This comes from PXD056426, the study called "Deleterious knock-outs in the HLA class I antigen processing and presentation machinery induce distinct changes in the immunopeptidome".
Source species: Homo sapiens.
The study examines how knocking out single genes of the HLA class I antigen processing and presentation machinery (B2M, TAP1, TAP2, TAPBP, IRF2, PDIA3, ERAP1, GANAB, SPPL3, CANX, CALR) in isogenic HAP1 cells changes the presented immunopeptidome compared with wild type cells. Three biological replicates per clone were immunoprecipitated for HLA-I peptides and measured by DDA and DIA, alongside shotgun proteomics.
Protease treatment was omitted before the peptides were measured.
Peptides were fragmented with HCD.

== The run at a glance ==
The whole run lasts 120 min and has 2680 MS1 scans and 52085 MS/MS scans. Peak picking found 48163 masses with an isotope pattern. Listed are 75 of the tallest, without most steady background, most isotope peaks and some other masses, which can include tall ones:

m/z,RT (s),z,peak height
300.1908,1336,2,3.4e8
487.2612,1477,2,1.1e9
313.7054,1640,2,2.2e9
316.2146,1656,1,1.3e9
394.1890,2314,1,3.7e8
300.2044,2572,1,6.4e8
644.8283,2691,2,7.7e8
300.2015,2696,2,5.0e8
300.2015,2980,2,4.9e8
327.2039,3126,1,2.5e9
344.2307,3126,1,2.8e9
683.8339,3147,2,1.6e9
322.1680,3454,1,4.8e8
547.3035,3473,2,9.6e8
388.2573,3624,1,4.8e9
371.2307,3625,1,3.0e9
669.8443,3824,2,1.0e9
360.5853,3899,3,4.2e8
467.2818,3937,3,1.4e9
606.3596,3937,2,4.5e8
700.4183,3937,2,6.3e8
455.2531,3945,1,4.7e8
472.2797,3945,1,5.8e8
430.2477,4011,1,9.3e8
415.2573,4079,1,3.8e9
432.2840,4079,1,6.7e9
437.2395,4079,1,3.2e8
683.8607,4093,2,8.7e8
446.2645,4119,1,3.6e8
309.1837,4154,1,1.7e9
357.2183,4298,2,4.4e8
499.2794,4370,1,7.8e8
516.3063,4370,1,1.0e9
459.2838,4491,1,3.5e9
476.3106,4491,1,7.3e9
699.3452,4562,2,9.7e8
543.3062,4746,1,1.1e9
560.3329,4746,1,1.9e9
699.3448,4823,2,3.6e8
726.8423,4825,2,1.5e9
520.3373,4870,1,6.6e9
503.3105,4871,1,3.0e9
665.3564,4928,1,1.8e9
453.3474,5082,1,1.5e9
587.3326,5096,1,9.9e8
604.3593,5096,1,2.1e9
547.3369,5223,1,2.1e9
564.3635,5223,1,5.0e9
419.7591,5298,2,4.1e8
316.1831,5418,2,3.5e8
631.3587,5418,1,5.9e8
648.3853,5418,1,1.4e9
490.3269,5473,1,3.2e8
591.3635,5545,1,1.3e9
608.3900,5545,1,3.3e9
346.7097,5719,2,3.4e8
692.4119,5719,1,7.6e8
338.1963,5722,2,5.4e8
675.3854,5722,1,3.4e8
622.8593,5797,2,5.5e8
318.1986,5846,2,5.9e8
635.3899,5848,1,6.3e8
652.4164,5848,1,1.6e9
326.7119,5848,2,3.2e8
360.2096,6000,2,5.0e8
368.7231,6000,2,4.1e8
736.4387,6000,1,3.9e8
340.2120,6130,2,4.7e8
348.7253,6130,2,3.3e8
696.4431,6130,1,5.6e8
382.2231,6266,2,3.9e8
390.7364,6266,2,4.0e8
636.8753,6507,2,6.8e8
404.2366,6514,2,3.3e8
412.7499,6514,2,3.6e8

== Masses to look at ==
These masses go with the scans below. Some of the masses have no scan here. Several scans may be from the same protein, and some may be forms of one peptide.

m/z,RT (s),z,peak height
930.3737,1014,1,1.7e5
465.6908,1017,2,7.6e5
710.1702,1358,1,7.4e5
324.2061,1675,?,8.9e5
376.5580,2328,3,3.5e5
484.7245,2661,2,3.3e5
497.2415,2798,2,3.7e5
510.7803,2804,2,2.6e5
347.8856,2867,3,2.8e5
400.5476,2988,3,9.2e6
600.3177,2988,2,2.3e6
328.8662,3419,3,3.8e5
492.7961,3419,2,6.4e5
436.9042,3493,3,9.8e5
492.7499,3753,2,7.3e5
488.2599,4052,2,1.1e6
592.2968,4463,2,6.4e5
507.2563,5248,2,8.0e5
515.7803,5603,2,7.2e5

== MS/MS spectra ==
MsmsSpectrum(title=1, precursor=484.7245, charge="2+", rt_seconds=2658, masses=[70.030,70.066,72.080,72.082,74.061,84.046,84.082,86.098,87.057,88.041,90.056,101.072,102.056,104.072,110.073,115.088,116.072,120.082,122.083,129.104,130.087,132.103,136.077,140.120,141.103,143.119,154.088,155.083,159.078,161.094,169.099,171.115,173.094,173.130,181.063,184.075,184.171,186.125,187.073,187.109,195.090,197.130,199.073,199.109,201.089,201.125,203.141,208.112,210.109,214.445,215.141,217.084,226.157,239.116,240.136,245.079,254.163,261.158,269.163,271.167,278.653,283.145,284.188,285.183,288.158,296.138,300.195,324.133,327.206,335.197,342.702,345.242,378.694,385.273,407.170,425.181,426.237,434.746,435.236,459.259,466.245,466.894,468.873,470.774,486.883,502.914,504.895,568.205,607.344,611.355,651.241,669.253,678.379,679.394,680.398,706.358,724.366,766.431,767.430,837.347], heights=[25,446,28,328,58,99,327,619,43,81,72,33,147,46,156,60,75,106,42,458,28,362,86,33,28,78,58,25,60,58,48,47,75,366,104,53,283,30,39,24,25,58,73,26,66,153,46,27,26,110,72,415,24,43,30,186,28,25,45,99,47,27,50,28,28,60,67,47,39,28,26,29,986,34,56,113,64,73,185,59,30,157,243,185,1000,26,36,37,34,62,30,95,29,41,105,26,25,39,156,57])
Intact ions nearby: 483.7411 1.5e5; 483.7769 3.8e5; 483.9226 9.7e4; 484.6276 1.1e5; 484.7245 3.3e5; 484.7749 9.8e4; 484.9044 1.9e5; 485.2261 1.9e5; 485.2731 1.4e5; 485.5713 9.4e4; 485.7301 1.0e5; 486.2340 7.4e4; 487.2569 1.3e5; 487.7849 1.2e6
Fragment annotation:
- y1, 132.103
- y2, 203.141
- y3, 300.195
- y7, 724.366
- b2, 245.079
- b5, 568.205
- b6, 669.253
- b8, 837.347
- y7-H2O, 706.358
- b6-H2O, 651.241
- a1, 88.041
- a2, 217.084
- int. GHT, 296.138
- int. EGH, 324.133
- int. EGHT, 425.181
- P immonium, 70.066
- T immonium, 74.061
- E-H2O immonium, 84.046
- L/I immonium, 86.098
- E immonium, 102.056
- H immonium, 110.073
Rank 1: DEEGHTPAL, probability 0.99

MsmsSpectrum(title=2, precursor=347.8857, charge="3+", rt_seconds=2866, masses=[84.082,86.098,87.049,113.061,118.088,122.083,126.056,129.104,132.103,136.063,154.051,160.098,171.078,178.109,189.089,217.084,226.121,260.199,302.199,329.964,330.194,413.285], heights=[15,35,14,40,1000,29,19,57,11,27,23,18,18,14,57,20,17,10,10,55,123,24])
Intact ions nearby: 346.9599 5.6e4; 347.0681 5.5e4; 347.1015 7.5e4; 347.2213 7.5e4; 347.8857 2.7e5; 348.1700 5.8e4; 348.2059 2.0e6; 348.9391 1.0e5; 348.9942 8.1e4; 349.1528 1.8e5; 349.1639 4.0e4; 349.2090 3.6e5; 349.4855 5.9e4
Fragment annotation:
- y1, 132.103
- y2, 260.199
- y7++, 413.285
- b2, 217.084
- a2, 189.089
- K-NH3 immonium, 84.082
- L/I immonium, 86.098
Rank 1: SEPQKVIKL, probability 0.90

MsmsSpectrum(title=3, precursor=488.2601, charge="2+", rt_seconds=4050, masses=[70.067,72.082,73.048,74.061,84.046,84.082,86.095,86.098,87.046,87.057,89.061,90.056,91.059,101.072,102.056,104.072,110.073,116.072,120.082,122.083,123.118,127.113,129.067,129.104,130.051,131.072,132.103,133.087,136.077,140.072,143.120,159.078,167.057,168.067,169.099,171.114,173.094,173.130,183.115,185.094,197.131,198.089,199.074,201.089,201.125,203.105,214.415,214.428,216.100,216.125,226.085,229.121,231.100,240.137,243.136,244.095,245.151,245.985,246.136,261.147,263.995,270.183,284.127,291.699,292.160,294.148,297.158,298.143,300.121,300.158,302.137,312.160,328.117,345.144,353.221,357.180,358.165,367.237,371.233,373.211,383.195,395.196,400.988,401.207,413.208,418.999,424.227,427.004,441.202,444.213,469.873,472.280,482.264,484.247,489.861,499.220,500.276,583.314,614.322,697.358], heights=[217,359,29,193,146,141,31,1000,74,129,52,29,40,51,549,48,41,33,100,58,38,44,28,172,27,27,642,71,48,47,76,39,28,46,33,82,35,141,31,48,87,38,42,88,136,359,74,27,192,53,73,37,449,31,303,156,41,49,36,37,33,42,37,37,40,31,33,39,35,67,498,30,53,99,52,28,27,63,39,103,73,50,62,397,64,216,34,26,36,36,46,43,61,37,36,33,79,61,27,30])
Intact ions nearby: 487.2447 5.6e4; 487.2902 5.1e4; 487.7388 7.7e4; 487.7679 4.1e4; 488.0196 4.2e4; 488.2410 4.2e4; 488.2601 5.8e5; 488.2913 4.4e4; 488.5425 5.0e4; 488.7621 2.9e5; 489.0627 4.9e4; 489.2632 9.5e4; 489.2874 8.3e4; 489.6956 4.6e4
Fragment annotation:
- y1, 132.103
- y2, 261.147
- b2, 231.100
- b3, 302.137
- b4, 401.207
- b5, 500.276
- y2-H2O, 243.136
- y3-H2O, 357.180
- y3-NH3, 358.165
- b3-H2O, 284.127
- b4-H2O, 383.195
- b5-H2O, 482.264
- b6-H2O, 583.314
- b7-H2O, 697.358
- a1, 74.061
- a2, 203.105
- a4, 373.211
- a5, 472.280
- int. AV-CO, 143.120
- int. AV, 171.114
- int. EA-CO, 173.094
- int. VT-CO, 173.130
- int. VT-H2O, 183.115
- int. TN-H2O, 198.089
- int. EA, 201.089
- int. VT, 201.125
- int. TN, 216.100
- int. NE-H2O, 226.085
- int. NE, 244.095
- int. AVV, 270.183
- int. EAV, 300.158
- int. TNE, 345.144
- int. AVVT, 371.233
- int. VTNE, 444.213
- V immonium, 72.082
- E-H2O immonium, 84.046
- L/I immonium, 86.098
- N immonium, 87.057
- E immonium, 102.056
Rank 1: TEAVVTNEL, probability 0.99

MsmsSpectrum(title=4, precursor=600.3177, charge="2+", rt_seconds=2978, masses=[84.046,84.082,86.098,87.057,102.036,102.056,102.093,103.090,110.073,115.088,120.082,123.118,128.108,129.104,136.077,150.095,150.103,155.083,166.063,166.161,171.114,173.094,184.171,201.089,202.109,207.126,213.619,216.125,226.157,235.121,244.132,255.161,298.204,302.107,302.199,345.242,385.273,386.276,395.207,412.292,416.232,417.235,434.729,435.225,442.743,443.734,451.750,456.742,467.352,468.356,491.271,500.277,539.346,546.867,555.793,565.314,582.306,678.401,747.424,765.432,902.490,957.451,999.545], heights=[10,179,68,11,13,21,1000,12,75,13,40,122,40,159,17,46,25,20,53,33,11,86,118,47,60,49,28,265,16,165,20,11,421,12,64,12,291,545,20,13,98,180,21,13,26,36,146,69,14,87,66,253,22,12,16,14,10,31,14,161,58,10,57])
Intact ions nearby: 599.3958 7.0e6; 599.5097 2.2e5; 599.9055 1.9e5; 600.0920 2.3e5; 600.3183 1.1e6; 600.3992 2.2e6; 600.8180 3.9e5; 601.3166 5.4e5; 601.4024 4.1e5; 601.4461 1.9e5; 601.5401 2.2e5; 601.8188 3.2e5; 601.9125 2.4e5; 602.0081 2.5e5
Fragment annotation:
- y4, 565.314
- y5, 678.401
- y6, 765.432
- y7, 902.490
- y7++, 451.750
- y8, 999.545
- y8++, 500.277
- b2, 201.089
- y6-H2O, 747.424
- y7-H2O++, 442.743
- y8-H2O++, 491.271
- y9-H2O++, 555.793
- a2, 173.094
- E-H2O immonium, 84.046
- L/I immonium, 86.098
- N immonium, 87.057
- E immonium, 102.056
- H immonium, 110.073
- Y immonium, 136.077
Rank 1: AEPHSLRYNL, probability 0.99

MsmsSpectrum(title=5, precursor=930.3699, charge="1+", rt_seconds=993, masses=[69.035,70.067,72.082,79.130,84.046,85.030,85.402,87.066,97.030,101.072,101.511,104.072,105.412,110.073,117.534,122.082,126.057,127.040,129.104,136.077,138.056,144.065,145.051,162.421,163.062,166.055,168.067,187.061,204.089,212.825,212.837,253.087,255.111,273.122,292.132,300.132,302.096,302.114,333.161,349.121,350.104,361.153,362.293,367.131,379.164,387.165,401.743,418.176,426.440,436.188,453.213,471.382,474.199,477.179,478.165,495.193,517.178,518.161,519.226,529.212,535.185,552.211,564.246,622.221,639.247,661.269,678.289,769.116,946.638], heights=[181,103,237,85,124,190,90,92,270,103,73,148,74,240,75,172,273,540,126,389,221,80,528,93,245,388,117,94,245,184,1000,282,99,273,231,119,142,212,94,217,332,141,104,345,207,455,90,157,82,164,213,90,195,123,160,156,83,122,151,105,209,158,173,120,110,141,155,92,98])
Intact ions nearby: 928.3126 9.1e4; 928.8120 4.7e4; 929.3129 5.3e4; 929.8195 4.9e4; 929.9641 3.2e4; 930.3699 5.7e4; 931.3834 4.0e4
Fragment annotation:
- y1, 166.055
- y2, 253.087
- y3, 367.131
- y4, 495.193
- y5, 552.211
- y6, 639.247
- b3, 292.132
- b4, 379.164
- b5, 436.188
- b6, 564.246
- b7, 678.289
- y3-H2O, 349.121
- y4-H2O, 477.179
- y4-NH3, 478.165
- y5-NH3, 535.185
- y6-NH3, 622.221
- b4-H2O, 361.153
- b5-H2O, 418.176
- b7-NH3, 661.269
- a2, 101.072
- int. SGQ-H2O, 255.111
- int. SGQ, 273.122
- int. GQN, 300.132
- int. SGQN, 387.165
- Q-NH3 immonium, 84.046
- Y immonium, 136.077
Rank 1: AGYSGQNSM(ox), probability 0.99

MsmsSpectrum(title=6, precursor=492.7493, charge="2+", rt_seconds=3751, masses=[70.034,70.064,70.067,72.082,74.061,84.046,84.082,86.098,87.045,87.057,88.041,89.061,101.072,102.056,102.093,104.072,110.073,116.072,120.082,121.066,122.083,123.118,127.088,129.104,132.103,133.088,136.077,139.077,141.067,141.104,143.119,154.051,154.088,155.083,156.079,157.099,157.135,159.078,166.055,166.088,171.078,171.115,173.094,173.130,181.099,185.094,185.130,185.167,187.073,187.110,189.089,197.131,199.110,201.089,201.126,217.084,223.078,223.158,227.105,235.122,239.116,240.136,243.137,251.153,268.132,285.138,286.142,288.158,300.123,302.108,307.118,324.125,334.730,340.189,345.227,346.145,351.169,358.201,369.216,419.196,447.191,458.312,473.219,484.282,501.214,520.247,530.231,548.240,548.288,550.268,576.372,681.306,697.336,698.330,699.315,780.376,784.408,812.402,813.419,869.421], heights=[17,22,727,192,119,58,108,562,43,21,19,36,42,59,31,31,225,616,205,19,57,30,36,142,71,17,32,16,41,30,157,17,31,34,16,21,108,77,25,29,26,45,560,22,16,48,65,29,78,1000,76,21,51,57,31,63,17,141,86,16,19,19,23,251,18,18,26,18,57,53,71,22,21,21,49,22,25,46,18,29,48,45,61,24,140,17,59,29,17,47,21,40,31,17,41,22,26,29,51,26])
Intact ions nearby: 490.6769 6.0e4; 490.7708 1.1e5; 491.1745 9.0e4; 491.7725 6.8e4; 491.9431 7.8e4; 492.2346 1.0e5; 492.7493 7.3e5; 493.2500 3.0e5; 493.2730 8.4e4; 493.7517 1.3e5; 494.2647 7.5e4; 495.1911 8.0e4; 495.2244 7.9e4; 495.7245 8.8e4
Fragment annotation:
- y1, 116.072
- y2, 173.094
- y5, 484.282
- b2, 217.084
- b4, 501.214
- b6, 699.315
- b7, 812.402
- b8, 869.421
- y2-H2O, 155.083
- y4-H2O, 369.216
- b3-H2O, 346.145
- b6-H2O, 681.306
- a2, 189.089
- a4, 473.219
- a7, 784.408
- P immonium, 70.064
- T immonium, 74.061
- E-H2O immonium, 84.046
- L/I immonium, 86.098
- E immonium, 102.056
- H immonium, 110.073
- F immonium, 120.082
Rank 1: SEFHPTLGP, probability 0.99

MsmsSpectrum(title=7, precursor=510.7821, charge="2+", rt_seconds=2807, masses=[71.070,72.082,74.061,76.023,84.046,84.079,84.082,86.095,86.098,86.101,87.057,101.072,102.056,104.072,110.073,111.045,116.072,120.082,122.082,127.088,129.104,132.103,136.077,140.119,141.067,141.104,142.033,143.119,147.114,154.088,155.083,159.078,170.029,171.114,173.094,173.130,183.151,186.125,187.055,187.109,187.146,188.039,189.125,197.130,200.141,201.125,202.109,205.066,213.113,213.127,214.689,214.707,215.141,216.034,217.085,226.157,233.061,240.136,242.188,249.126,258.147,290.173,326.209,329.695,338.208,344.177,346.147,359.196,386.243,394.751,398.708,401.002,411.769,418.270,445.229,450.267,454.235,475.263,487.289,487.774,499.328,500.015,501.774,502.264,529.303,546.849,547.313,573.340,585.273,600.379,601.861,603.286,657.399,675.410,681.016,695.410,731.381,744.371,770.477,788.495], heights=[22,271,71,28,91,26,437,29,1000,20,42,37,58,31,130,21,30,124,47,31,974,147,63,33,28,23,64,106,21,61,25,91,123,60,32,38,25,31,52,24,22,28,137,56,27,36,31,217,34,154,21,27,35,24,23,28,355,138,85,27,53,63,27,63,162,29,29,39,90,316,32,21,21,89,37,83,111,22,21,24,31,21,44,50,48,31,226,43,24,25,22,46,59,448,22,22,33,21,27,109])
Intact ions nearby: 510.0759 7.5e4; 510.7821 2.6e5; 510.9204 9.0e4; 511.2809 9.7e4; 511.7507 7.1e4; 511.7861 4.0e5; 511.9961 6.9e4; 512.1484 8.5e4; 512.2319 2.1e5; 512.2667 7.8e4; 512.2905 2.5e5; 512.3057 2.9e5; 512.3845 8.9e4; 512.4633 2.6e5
Fragment annotation:
- y1, 132.103
- y2, 189.125
- y3, 290.173
- y4, 418.270
- y5, 547.313
- y6, 675.410
- y6++, 338.208
- y7, 788.495
- y7++, 394.751
- b2, 233.061
- b3, 346.147
- b5, 603.286
- b6, 731.381
- b8++, 445.229
- y2-H2O, 171.114
- y4-NH3++, 201.125
- y5-H2O, 529.303
- y6-H2O, 657.399
- y6-NH3++, 329.695
- y7-H2O, 770.477
- y8-H2O++, 450.267
- b5-H2O, 585.273
- a1, 76.023
- a2, 205.066
- prec-H2O++, 501.774
- prec-NH3++, 502.264
- int. TG-H2O, 141.067
- int. TG, 159.078
- int. KE-H2O, 240.136
- int. IK, 242.188
- int. KE, 258.147
- int. EKT, 359.196
- int. KEK, 386.243
- int. KEKT, 487.289
- int. IKEK, 499.328
- T immonium, 74.061
- E-H2O immonium, 84.046
- K-NH3 immonium, 84.082
- L/I immonium, 86.098
- E immonium, 102.056
Rank 1: CEIKEKTGL, probability 0.90

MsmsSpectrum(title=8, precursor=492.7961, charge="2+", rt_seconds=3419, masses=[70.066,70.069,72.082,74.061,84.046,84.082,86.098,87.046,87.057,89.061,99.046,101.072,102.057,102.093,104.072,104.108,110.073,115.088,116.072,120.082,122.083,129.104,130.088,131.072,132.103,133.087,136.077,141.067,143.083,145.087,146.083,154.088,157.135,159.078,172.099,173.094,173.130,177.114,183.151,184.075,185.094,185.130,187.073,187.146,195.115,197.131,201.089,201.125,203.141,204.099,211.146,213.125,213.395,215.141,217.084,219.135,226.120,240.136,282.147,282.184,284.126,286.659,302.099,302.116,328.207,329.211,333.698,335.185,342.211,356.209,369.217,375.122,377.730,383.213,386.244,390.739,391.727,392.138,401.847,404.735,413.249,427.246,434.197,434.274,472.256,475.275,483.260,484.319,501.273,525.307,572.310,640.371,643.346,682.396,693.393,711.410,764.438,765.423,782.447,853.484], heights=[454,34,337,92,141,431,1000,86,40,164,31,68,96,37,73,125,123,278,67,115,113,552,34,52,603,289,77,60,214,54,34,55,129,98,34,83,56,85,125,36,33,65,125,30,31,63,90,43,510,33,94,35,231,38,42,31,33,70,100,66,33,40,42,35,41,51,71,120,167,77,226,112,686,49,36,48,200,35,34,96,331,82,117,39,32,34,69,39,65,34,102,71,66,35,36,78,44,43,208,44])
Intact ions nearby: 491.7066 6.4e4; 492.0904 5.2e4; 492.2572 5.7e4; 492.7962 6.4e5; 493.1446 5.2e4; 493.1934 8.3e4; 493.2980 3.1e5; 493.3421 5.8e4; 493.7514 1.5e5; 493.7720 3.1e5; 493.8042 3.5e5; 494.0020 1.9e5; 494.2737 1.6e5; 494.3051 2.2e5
Fragment annotation:
- y1, 132.103
- y2, 203.141
- y5, 484.319
- b3, 386.244
- b4, 501.273
- b6, 711.410
- b6++, 356.209
- b7, 782.447
- b7++, 391.727
- b8, 853.484
- b8++, 427.246
- y2-H2O, 185.130
- b2-H2O, 240.136
- b3-NH3, 369.217
- b4-H2O, 483.260
- b7-H2O, 764.438
- b7-NH3, 765.423
- b7-NH3++, 383.213
- int. PLA, 282.184
- P immonium, 70.066
- E-H2O immonium, 84.046
- K-NH3 immonium, 84.082
- L/I immonium, 86.098
- E immonium, 102.057
Rank 1: KEKDPLAAL, probability 0.99

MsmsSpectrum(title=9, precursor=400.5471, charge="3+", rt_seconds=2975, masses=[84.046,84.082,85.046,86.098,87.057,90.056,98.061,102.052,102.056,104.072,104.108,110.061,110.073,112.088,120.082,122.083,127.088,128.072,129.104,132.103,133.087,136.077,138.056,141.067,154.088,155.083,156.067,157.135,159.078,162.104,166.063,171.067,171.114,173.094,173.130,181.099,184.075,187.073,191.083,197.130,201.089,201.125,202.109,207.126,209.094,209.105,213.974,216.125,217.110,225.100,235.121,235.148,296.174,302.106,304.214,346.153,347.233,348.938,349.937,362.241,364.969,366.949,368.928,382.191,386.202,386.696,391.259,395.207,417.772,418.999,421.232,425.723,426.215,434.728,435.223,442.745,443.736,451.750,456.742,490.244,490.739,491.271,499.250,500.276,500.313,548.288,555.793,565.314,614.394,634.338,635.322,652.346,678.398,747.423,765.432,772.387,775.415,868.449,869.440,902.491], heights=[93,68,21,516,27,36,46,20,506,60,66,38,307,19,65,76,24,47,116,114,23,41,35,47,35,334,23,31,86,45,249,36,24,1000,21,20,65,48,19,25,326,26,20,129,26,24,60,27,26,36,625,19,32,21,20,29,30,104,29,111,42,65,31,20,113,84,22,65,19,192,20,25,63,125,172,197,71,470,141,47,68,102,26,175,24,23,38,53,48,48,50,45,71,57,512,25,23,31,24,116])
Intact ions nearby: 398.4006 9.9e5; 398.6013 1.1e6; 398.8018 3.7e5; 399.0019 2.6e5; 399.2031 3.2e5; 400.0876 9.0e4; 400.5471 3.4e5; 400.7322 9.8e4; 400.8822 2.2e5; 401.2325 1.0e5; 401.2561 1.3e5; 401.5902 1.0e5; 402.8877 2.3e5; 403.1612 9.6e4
Same neutral mass as scan 4, at another charge and at about the same time. Recurring here: scan 4's b2, y4, y5, y6, y7, y7++ and y8++.
Fragment annotation:
- y1, 132.103
- y4, 565.314
- y5, 678.398
- y6, 765.432
- y7, 902.491
- y7++, 451.750
- y8++, 500.276
- b2, 201.089
- b6, 635.322
- y4-NH3, 548.288
- y6-H2O, 747.423
- y7-H2O++, 442.745
- y8-H2O++, 491.271
- y9-H2O++, 555.793
- a2, 173.094
- int. SL-CO, 173.130
- int. SL, 201.125
- int. PH-CO, 207.126
- int. HS, 225.100
- int. PH, 235.121
- E-H2O immonium, 84.046
- L/I immonium, 86.098
- N immonium, 87.057
- E immonium, 102.056
- H immonium, 110.073
- R-NH3 immonium, 112.088
- Y immonium, 136.077
Rank 1: AEPHSLRYNL, probability 0.99

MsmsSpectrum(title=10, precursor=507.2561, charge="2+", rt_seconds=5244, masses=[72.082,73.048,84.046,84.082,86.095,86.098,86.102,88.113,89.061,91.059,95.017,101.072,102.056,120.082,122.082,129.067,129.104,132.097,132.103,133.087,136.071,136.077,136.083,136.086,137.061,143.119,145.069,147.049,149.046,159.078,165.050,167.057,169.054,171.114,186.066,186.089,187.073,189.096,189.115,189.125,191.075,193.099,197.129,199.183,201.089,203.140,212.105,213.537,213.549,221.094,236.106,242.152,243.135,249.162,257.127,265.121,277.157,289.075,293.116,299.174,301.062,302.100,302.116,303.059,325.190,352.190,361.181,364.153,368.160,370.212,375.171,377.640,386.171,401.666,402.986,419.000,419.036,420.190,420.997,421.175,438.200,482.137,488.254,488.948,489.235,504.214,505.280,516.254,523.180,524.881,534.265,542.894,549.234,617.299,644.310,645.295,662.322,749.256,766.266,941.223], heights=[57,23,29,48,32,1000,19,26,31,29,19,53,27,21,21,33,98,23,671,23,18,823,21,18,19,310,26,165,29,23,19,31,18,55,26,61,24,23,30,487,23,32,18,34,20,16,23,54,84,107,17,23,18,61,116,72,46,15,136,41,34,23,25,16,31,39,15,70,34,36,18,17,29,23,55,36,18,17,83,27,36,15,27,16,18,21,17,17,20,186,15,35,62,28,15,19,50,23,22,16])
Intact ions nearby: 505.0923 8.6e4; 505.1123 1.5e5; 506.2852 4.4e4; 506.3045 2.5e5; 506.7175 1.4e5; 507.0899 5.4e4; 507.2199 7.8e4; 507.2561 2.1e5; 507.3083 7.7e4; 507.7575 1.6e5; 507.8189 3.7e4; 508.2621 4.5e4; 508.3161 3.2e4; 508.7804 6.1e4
Fragment annotation:
- y1, 132.103
- y2, 189.125
- y3, 352.190
- b2, 293.116
- b3, 364.153
- b4, 421.175
- b5, 549.234
- b6, 662.322
- y2-H2O, 171.114
- b6-H2O, 644.310
- b6-NH3, 645.295
- a2, 265.121
- int. AG, 129.067
- int. GQ, 186.089
- int. YG-CO, 193.099
- int. EA, 201.089
- int. YG, 221.094
- int. QL, 242.152
- int. LY-CO, 249.162
- int. AGQ, 257.127
- int. LY, 277.157
- int. GQL, 299.174
- int. AGQL, 370.212
- int. EAGQ, 386.171
- E-H2O immonium, 84.046
- L/I immonium, 86.098
- Q immonium, 101.072
- E immonium, 102.056
- Y immonium, 136.077
Rank 1: YEAGQLYGL, probability 0.99

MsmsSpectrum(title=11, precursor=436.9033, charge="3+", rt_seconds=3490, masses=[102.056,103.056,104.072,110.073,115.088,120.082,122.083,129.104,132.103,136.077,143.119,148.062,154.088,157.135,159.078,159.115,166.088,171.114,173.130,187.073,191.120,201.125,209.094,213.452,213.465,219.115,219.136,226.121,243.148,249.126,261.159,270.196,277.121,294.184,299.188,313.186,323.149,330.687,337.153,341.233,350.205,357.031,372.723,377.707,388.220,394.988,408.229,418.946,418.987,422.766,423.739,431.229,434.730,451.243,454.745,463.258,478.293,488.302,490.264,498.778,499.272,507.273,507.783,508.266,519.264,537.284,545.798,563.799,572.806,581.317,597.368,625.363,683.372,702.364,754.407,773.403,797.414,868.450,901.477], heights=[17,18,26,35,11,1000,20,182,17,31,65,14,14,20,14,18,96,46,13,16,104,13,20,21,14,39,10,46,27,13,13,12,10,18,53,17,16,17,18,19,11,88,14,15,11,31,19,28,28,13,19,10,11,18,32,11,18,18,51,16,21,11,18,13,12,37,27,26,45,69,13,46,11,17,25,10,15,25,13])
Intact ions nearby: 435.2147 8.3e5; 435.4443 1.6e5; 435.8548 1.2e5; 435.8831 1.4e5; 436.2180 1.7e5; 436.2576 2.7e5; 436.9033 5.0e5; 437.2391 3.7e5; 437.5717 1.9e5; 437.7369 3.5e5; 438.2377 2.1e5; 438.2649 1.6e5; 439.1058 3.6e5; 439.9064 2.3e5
Fragment annotation:
- y1, 166.088
- y2, 294.184
- y3, 408.229
- y8++, 545.798
- y9++, 581.317
- b2, 219.115
- b4, 488.302
- b5, 625.363
- b5++, 313.186
- b7, 901.477
- b7++, 451.243
- b8++, 508.266
- y4-H2O, 519.264
- y9-NH3++, 572.806
- b9-NH3++, 563.799
- a2, 191.120
- a5, 597.368
- prec-NH3+++, 431.229
- int. NK, 243.148
- int. FE-CO, 249.126
- int. IR, 270.196
- int. FE, 277.121
- int. AIR, 341.233
- int. AIRH, 478.293
- E immonium, 102.056
- H immonium, 110.073
- F immonium, 120.082
Rank 1: FAIRHFENKF, probability 0.99

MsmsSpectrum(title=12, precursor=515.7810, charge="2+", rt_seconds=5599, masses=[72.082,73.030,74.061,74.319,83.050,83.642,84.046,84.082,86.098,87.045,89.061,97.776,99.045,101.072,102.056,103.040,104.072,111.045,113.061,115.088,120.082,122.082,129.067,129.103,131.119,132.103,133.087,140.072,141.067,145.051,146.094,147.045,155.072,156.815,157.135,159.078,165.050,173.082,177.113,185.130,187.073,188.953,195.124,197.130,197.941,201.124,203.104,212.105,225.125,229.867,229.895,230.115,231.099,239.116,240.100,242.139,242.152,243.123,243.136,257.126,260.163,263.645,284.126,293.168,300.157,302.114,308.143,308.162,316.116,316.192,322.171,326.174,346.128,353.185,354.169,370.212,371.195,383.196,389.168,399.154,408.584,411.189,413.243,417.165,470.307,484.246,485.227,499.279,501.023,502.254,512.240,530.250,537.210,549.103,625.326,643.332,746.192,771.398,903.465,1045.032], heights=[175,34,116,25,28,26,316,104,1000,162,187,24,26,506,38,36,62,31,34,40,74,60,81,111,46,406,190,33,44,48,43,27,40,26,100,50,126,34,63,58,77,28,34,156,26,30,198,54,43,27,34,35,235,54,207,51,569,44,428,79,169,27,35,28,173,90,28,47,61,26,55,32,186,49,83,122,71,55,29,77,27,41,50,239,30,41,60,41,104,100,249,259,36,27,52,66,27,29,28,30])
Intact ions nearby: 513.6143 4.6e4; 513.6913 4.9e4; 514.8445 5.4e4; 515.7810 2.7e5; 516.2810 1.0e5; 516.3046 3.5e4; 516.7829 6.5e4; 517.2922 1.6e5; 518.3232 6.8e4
Fragment annotation:
- y1, 132.103
- y2, 260.163
- b2, 231.099
- b3, 346.128
- b4, 417.165
- b5, 530.250
- b6, 643.332
- b7, 771.398
- y2-H2O, 242.152
- y2-NH3, 243.136
- y3-H2O, 370.212
- y3-NH3, 371.195
- b4-H2O, 399.154
- b5-H2O, 512.240
- b6-H2O, 625.326
- a1, 74.061
- a2, 203.104
- a4, 389.168
- a5, 502.254
- int. DAL, 300.157
- int. EDA, 316.116
- int. DALL, 413.243
- E-H2O immonium, 84.046
- L/I immonium, 86.098
- Q immonium, 101.072
- E immonium, 102.056
Rank 1: TEDALLQQL, probability 0.99

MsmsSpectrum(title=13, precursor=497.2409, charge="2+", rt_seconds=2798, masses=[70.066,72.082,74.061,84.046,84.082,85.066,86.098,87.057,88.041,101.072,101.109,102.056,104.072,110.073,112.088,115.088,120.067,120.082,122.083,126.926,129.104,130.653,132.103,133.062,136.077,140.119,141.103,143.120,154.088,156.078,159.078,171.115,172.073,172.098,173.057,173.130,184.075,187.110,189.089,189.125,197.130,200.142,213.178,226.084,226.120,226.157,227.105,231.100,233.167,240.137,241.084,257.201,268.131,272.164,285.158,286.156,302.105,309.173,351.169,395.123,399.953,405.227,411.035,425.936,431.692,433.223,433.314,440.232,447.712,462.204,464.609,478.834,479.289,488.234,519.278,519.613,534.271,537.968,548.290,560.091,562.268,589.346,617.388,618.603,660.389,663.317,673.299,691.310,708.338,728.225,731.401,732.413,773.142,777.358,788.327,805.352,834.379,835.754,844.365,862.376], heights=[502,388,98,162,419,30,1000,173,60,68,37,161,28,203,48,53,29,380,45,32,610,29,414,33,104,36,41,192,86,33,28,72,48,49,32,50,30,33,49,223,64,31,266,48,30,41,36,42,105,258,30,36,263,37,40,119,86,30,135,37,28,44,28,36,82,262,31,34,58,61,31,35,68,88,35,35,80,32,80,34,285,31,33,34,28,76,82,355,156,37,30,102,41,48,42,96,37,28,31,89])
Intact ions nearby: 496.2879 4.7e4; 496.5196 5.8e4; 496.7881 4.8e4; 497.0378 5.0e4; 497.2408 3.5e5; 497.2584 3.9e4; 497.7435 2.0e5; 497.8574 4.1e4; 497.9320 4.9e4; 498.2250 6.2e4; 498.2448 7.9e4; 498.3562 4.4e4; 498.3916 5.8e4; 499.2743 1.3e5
Fragment annotation:
- y1, 132.103
- y2, 189.125
- b2, 286.156
- b3, 433.223
- b4, 562.268
- b5, 691.310
- b6, 805.352
- b7, 862.376
- b7++, 431.692
- y2-H2O, 171.115
- y3-H2O, 285.158
- b5-H2O, 673.299
- b6-NH3, 788.327
- b7-H2O, 844.365
- a3, 405.227
- a4, 534.271
- a5, 663.317
- a6, 777.358
- a7, 834.379
- prec-H2O++, 488.234
- E-H2O immonium, 84.046
- L/I immonium, 86.098
- N immonium, 87.057
- E immonium, 102.056
- R-NH3 immonium, 112.088
- F immonium, 120.082
Rank 1: REFEENGL, probability 0.99

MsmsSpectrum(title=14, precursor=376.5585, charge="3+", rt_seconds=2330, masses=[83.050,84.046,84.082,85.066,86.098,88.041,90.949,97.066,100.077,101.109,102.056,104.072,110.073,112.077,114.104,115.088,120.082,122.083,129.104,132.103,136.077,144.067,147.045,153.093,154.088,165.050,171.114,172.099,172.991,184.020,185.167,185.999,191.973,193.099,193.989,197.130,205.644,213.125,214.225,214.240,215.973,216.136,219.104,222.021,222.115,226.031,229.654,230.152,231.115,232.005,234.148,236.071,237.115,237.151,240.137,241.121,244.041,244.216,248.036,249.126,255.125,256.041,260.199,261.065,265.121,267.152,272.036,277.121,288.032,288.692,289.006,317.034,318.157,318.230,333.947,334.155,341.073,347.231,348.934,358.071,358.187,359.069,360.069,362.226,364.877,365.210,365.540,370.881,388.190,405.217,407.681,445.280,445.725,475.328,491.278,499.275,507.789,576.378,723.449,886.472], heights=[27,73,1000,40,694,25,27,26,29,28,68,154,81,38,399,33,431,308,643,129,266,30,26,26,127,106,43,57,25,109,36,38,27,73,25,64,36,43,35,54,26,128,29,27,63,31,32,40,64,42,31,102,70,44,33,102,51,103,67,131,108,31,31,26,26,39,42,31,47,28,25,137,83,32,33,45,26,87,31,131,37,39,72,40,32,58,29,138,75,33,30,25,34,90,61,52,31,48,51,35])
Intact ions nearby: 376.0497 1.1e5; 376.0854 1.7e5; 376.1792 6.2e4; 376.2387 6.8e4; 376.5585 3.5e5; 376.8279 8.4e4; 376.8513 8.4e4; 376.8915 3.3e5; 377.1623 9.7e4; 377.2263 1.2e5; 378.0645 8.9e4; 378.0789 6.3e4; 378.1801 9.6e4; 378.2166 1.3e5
Fragment annotation:
- y1, 132.103
- y2, 260.199
- y3, 347.231
- y4, 475.328
- y5, 576.378
- y5++, 288.692
- y6, 723.449
- y6++, 362.226
- b3, 405.217
- y4-NH3++, 229.654
- y8-H2O++, 491.278
- b2-H2O, 240.137
- b2-NH3, 241.121
- b3-NH3, 388.190
- a1, 101.109
- a2, 230.152
- prec-NH3+++, 370.881
- int. TKSK, 445.280
- E-H2O immonium, 84.046
- K-NH3 immonium, 84.082
- L/I immonium, 86.098
- E immonium, 102.056
- F immonium, 120.082
Rank 1: KEFFTKSKL, probability 0.99

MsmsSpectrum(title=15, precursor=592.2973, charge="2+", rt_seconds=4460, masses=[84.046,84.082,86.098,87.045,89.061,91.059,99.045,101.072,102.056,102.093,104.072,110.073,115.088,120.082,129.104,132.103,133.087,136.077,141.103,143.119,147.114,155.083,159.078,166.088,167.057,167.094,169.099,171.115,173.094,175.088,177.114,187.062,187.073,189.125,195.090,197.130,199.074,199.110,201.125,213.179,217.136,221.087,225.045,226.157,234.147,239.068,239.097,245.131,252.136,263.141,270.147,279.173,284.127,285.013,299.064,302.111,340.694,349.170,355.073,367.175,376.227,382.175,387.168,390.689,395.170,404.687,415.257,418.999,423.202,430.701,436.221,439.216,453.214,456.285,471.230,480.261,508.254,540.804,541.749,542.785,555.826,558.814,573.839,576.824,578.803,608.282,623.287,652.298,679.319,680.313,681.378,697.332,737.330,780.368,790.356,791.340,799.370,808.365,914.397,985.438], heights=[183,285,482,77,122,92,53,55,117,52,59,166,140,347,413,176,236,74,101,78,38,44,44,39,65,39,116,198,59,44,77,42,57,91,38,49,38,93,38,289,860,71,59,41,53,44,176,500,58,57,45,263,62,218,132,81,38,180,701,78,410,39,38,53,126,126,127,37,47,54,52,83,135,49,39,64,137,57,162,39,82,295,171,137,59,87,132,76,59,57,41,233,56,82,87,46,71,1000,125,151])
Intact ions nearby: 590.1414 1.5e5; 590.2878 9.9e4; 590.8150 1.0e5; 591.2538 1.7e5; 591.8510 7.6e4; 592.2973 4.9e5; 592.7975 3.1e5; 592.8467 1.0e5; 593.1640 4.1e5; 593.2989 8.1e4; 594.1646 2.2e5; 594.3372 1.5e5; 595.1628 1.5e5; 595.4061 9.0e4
Fragment annotation:
- y1, 132.103
- y2, 279.173
- y3, 376.227
- b4, 395.170
- b5, 508.254
- b6, 623.287
- b7, 680.313
- b8, 808.365
- b8++, 404.687
- b9++, 453.214
- b8-H2O, 790.356
- b8-NH3, 791.340
- a2, 173.094
- a4, 367.175
- a5, 480.261
- a8, 780.368
- int. GHLD, 423.202
- E-H2O immonium, 84.046
- L/I immonium, 86.098
- Q immonium, 101.072
- E immonium, 102.056
- H immonium, 110.073
- F immonium, 120.082
Rank 1: AEGHLDGQPFL, probability 0.99

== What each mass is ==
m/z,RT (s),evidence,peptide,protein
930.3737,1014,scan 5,AGYSGQNSM(ox),HNRNPF
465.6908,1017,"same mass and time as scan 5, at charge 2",AGYSGQNSM(ox),HNRNPF
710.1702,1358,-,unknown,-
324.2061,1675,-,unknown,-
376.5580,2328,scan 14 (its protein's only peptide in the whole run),KEFFTKSKL,REPS1 (rests on one peptide)
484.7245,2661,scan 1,DEEGHTPAL,ANKRD52
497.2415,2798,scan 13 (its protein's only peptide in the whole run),REFEENGL,HTATSF1 (rests on one peptide)
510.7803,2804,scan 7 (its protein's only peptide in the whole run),CEIKEKTGL,PBX2 (or a close relative) (rests on one peptide)
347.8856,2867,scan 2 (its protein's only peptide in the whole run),SEPQKVIKL,ARHGEF10 (rests on one peptide)
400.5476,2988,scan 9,AEPHSLRYNL,MICB (or a close relative)
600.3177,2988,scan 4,AEPHSLRYNL,MICB (or a close relative)
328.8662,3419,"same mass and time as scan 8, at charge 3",KEKDPLAAL,UBR4
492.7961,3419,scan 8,KEKDPLAAL,UBR4
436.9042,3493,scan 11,FAIRHFENKF,ITM2B
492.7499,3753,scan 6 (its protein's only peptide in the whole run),SEFHPTLGP,NPRL2 (rests on one peptide)
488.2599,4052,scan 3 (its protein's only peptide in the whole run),TEAVVTNEL,XPR1 (rests on one peptide)
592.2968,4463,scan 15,AEGHLDGQPFL,MICB
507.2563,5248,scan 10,YEAGQLYGL,LARP1
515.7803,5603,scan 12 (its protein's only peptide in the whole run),TEDALLQQL,CENPM (rests on one peptide)

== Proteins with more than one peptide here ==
- Scans 4, 9 and 15: 2 peptides of MHC class I polypeptide-related sequence B (MICB, Q29980). These scans cover residues 23-32 and 47-57 of its 383 residues. 1 of the peptides could also come from a close relative.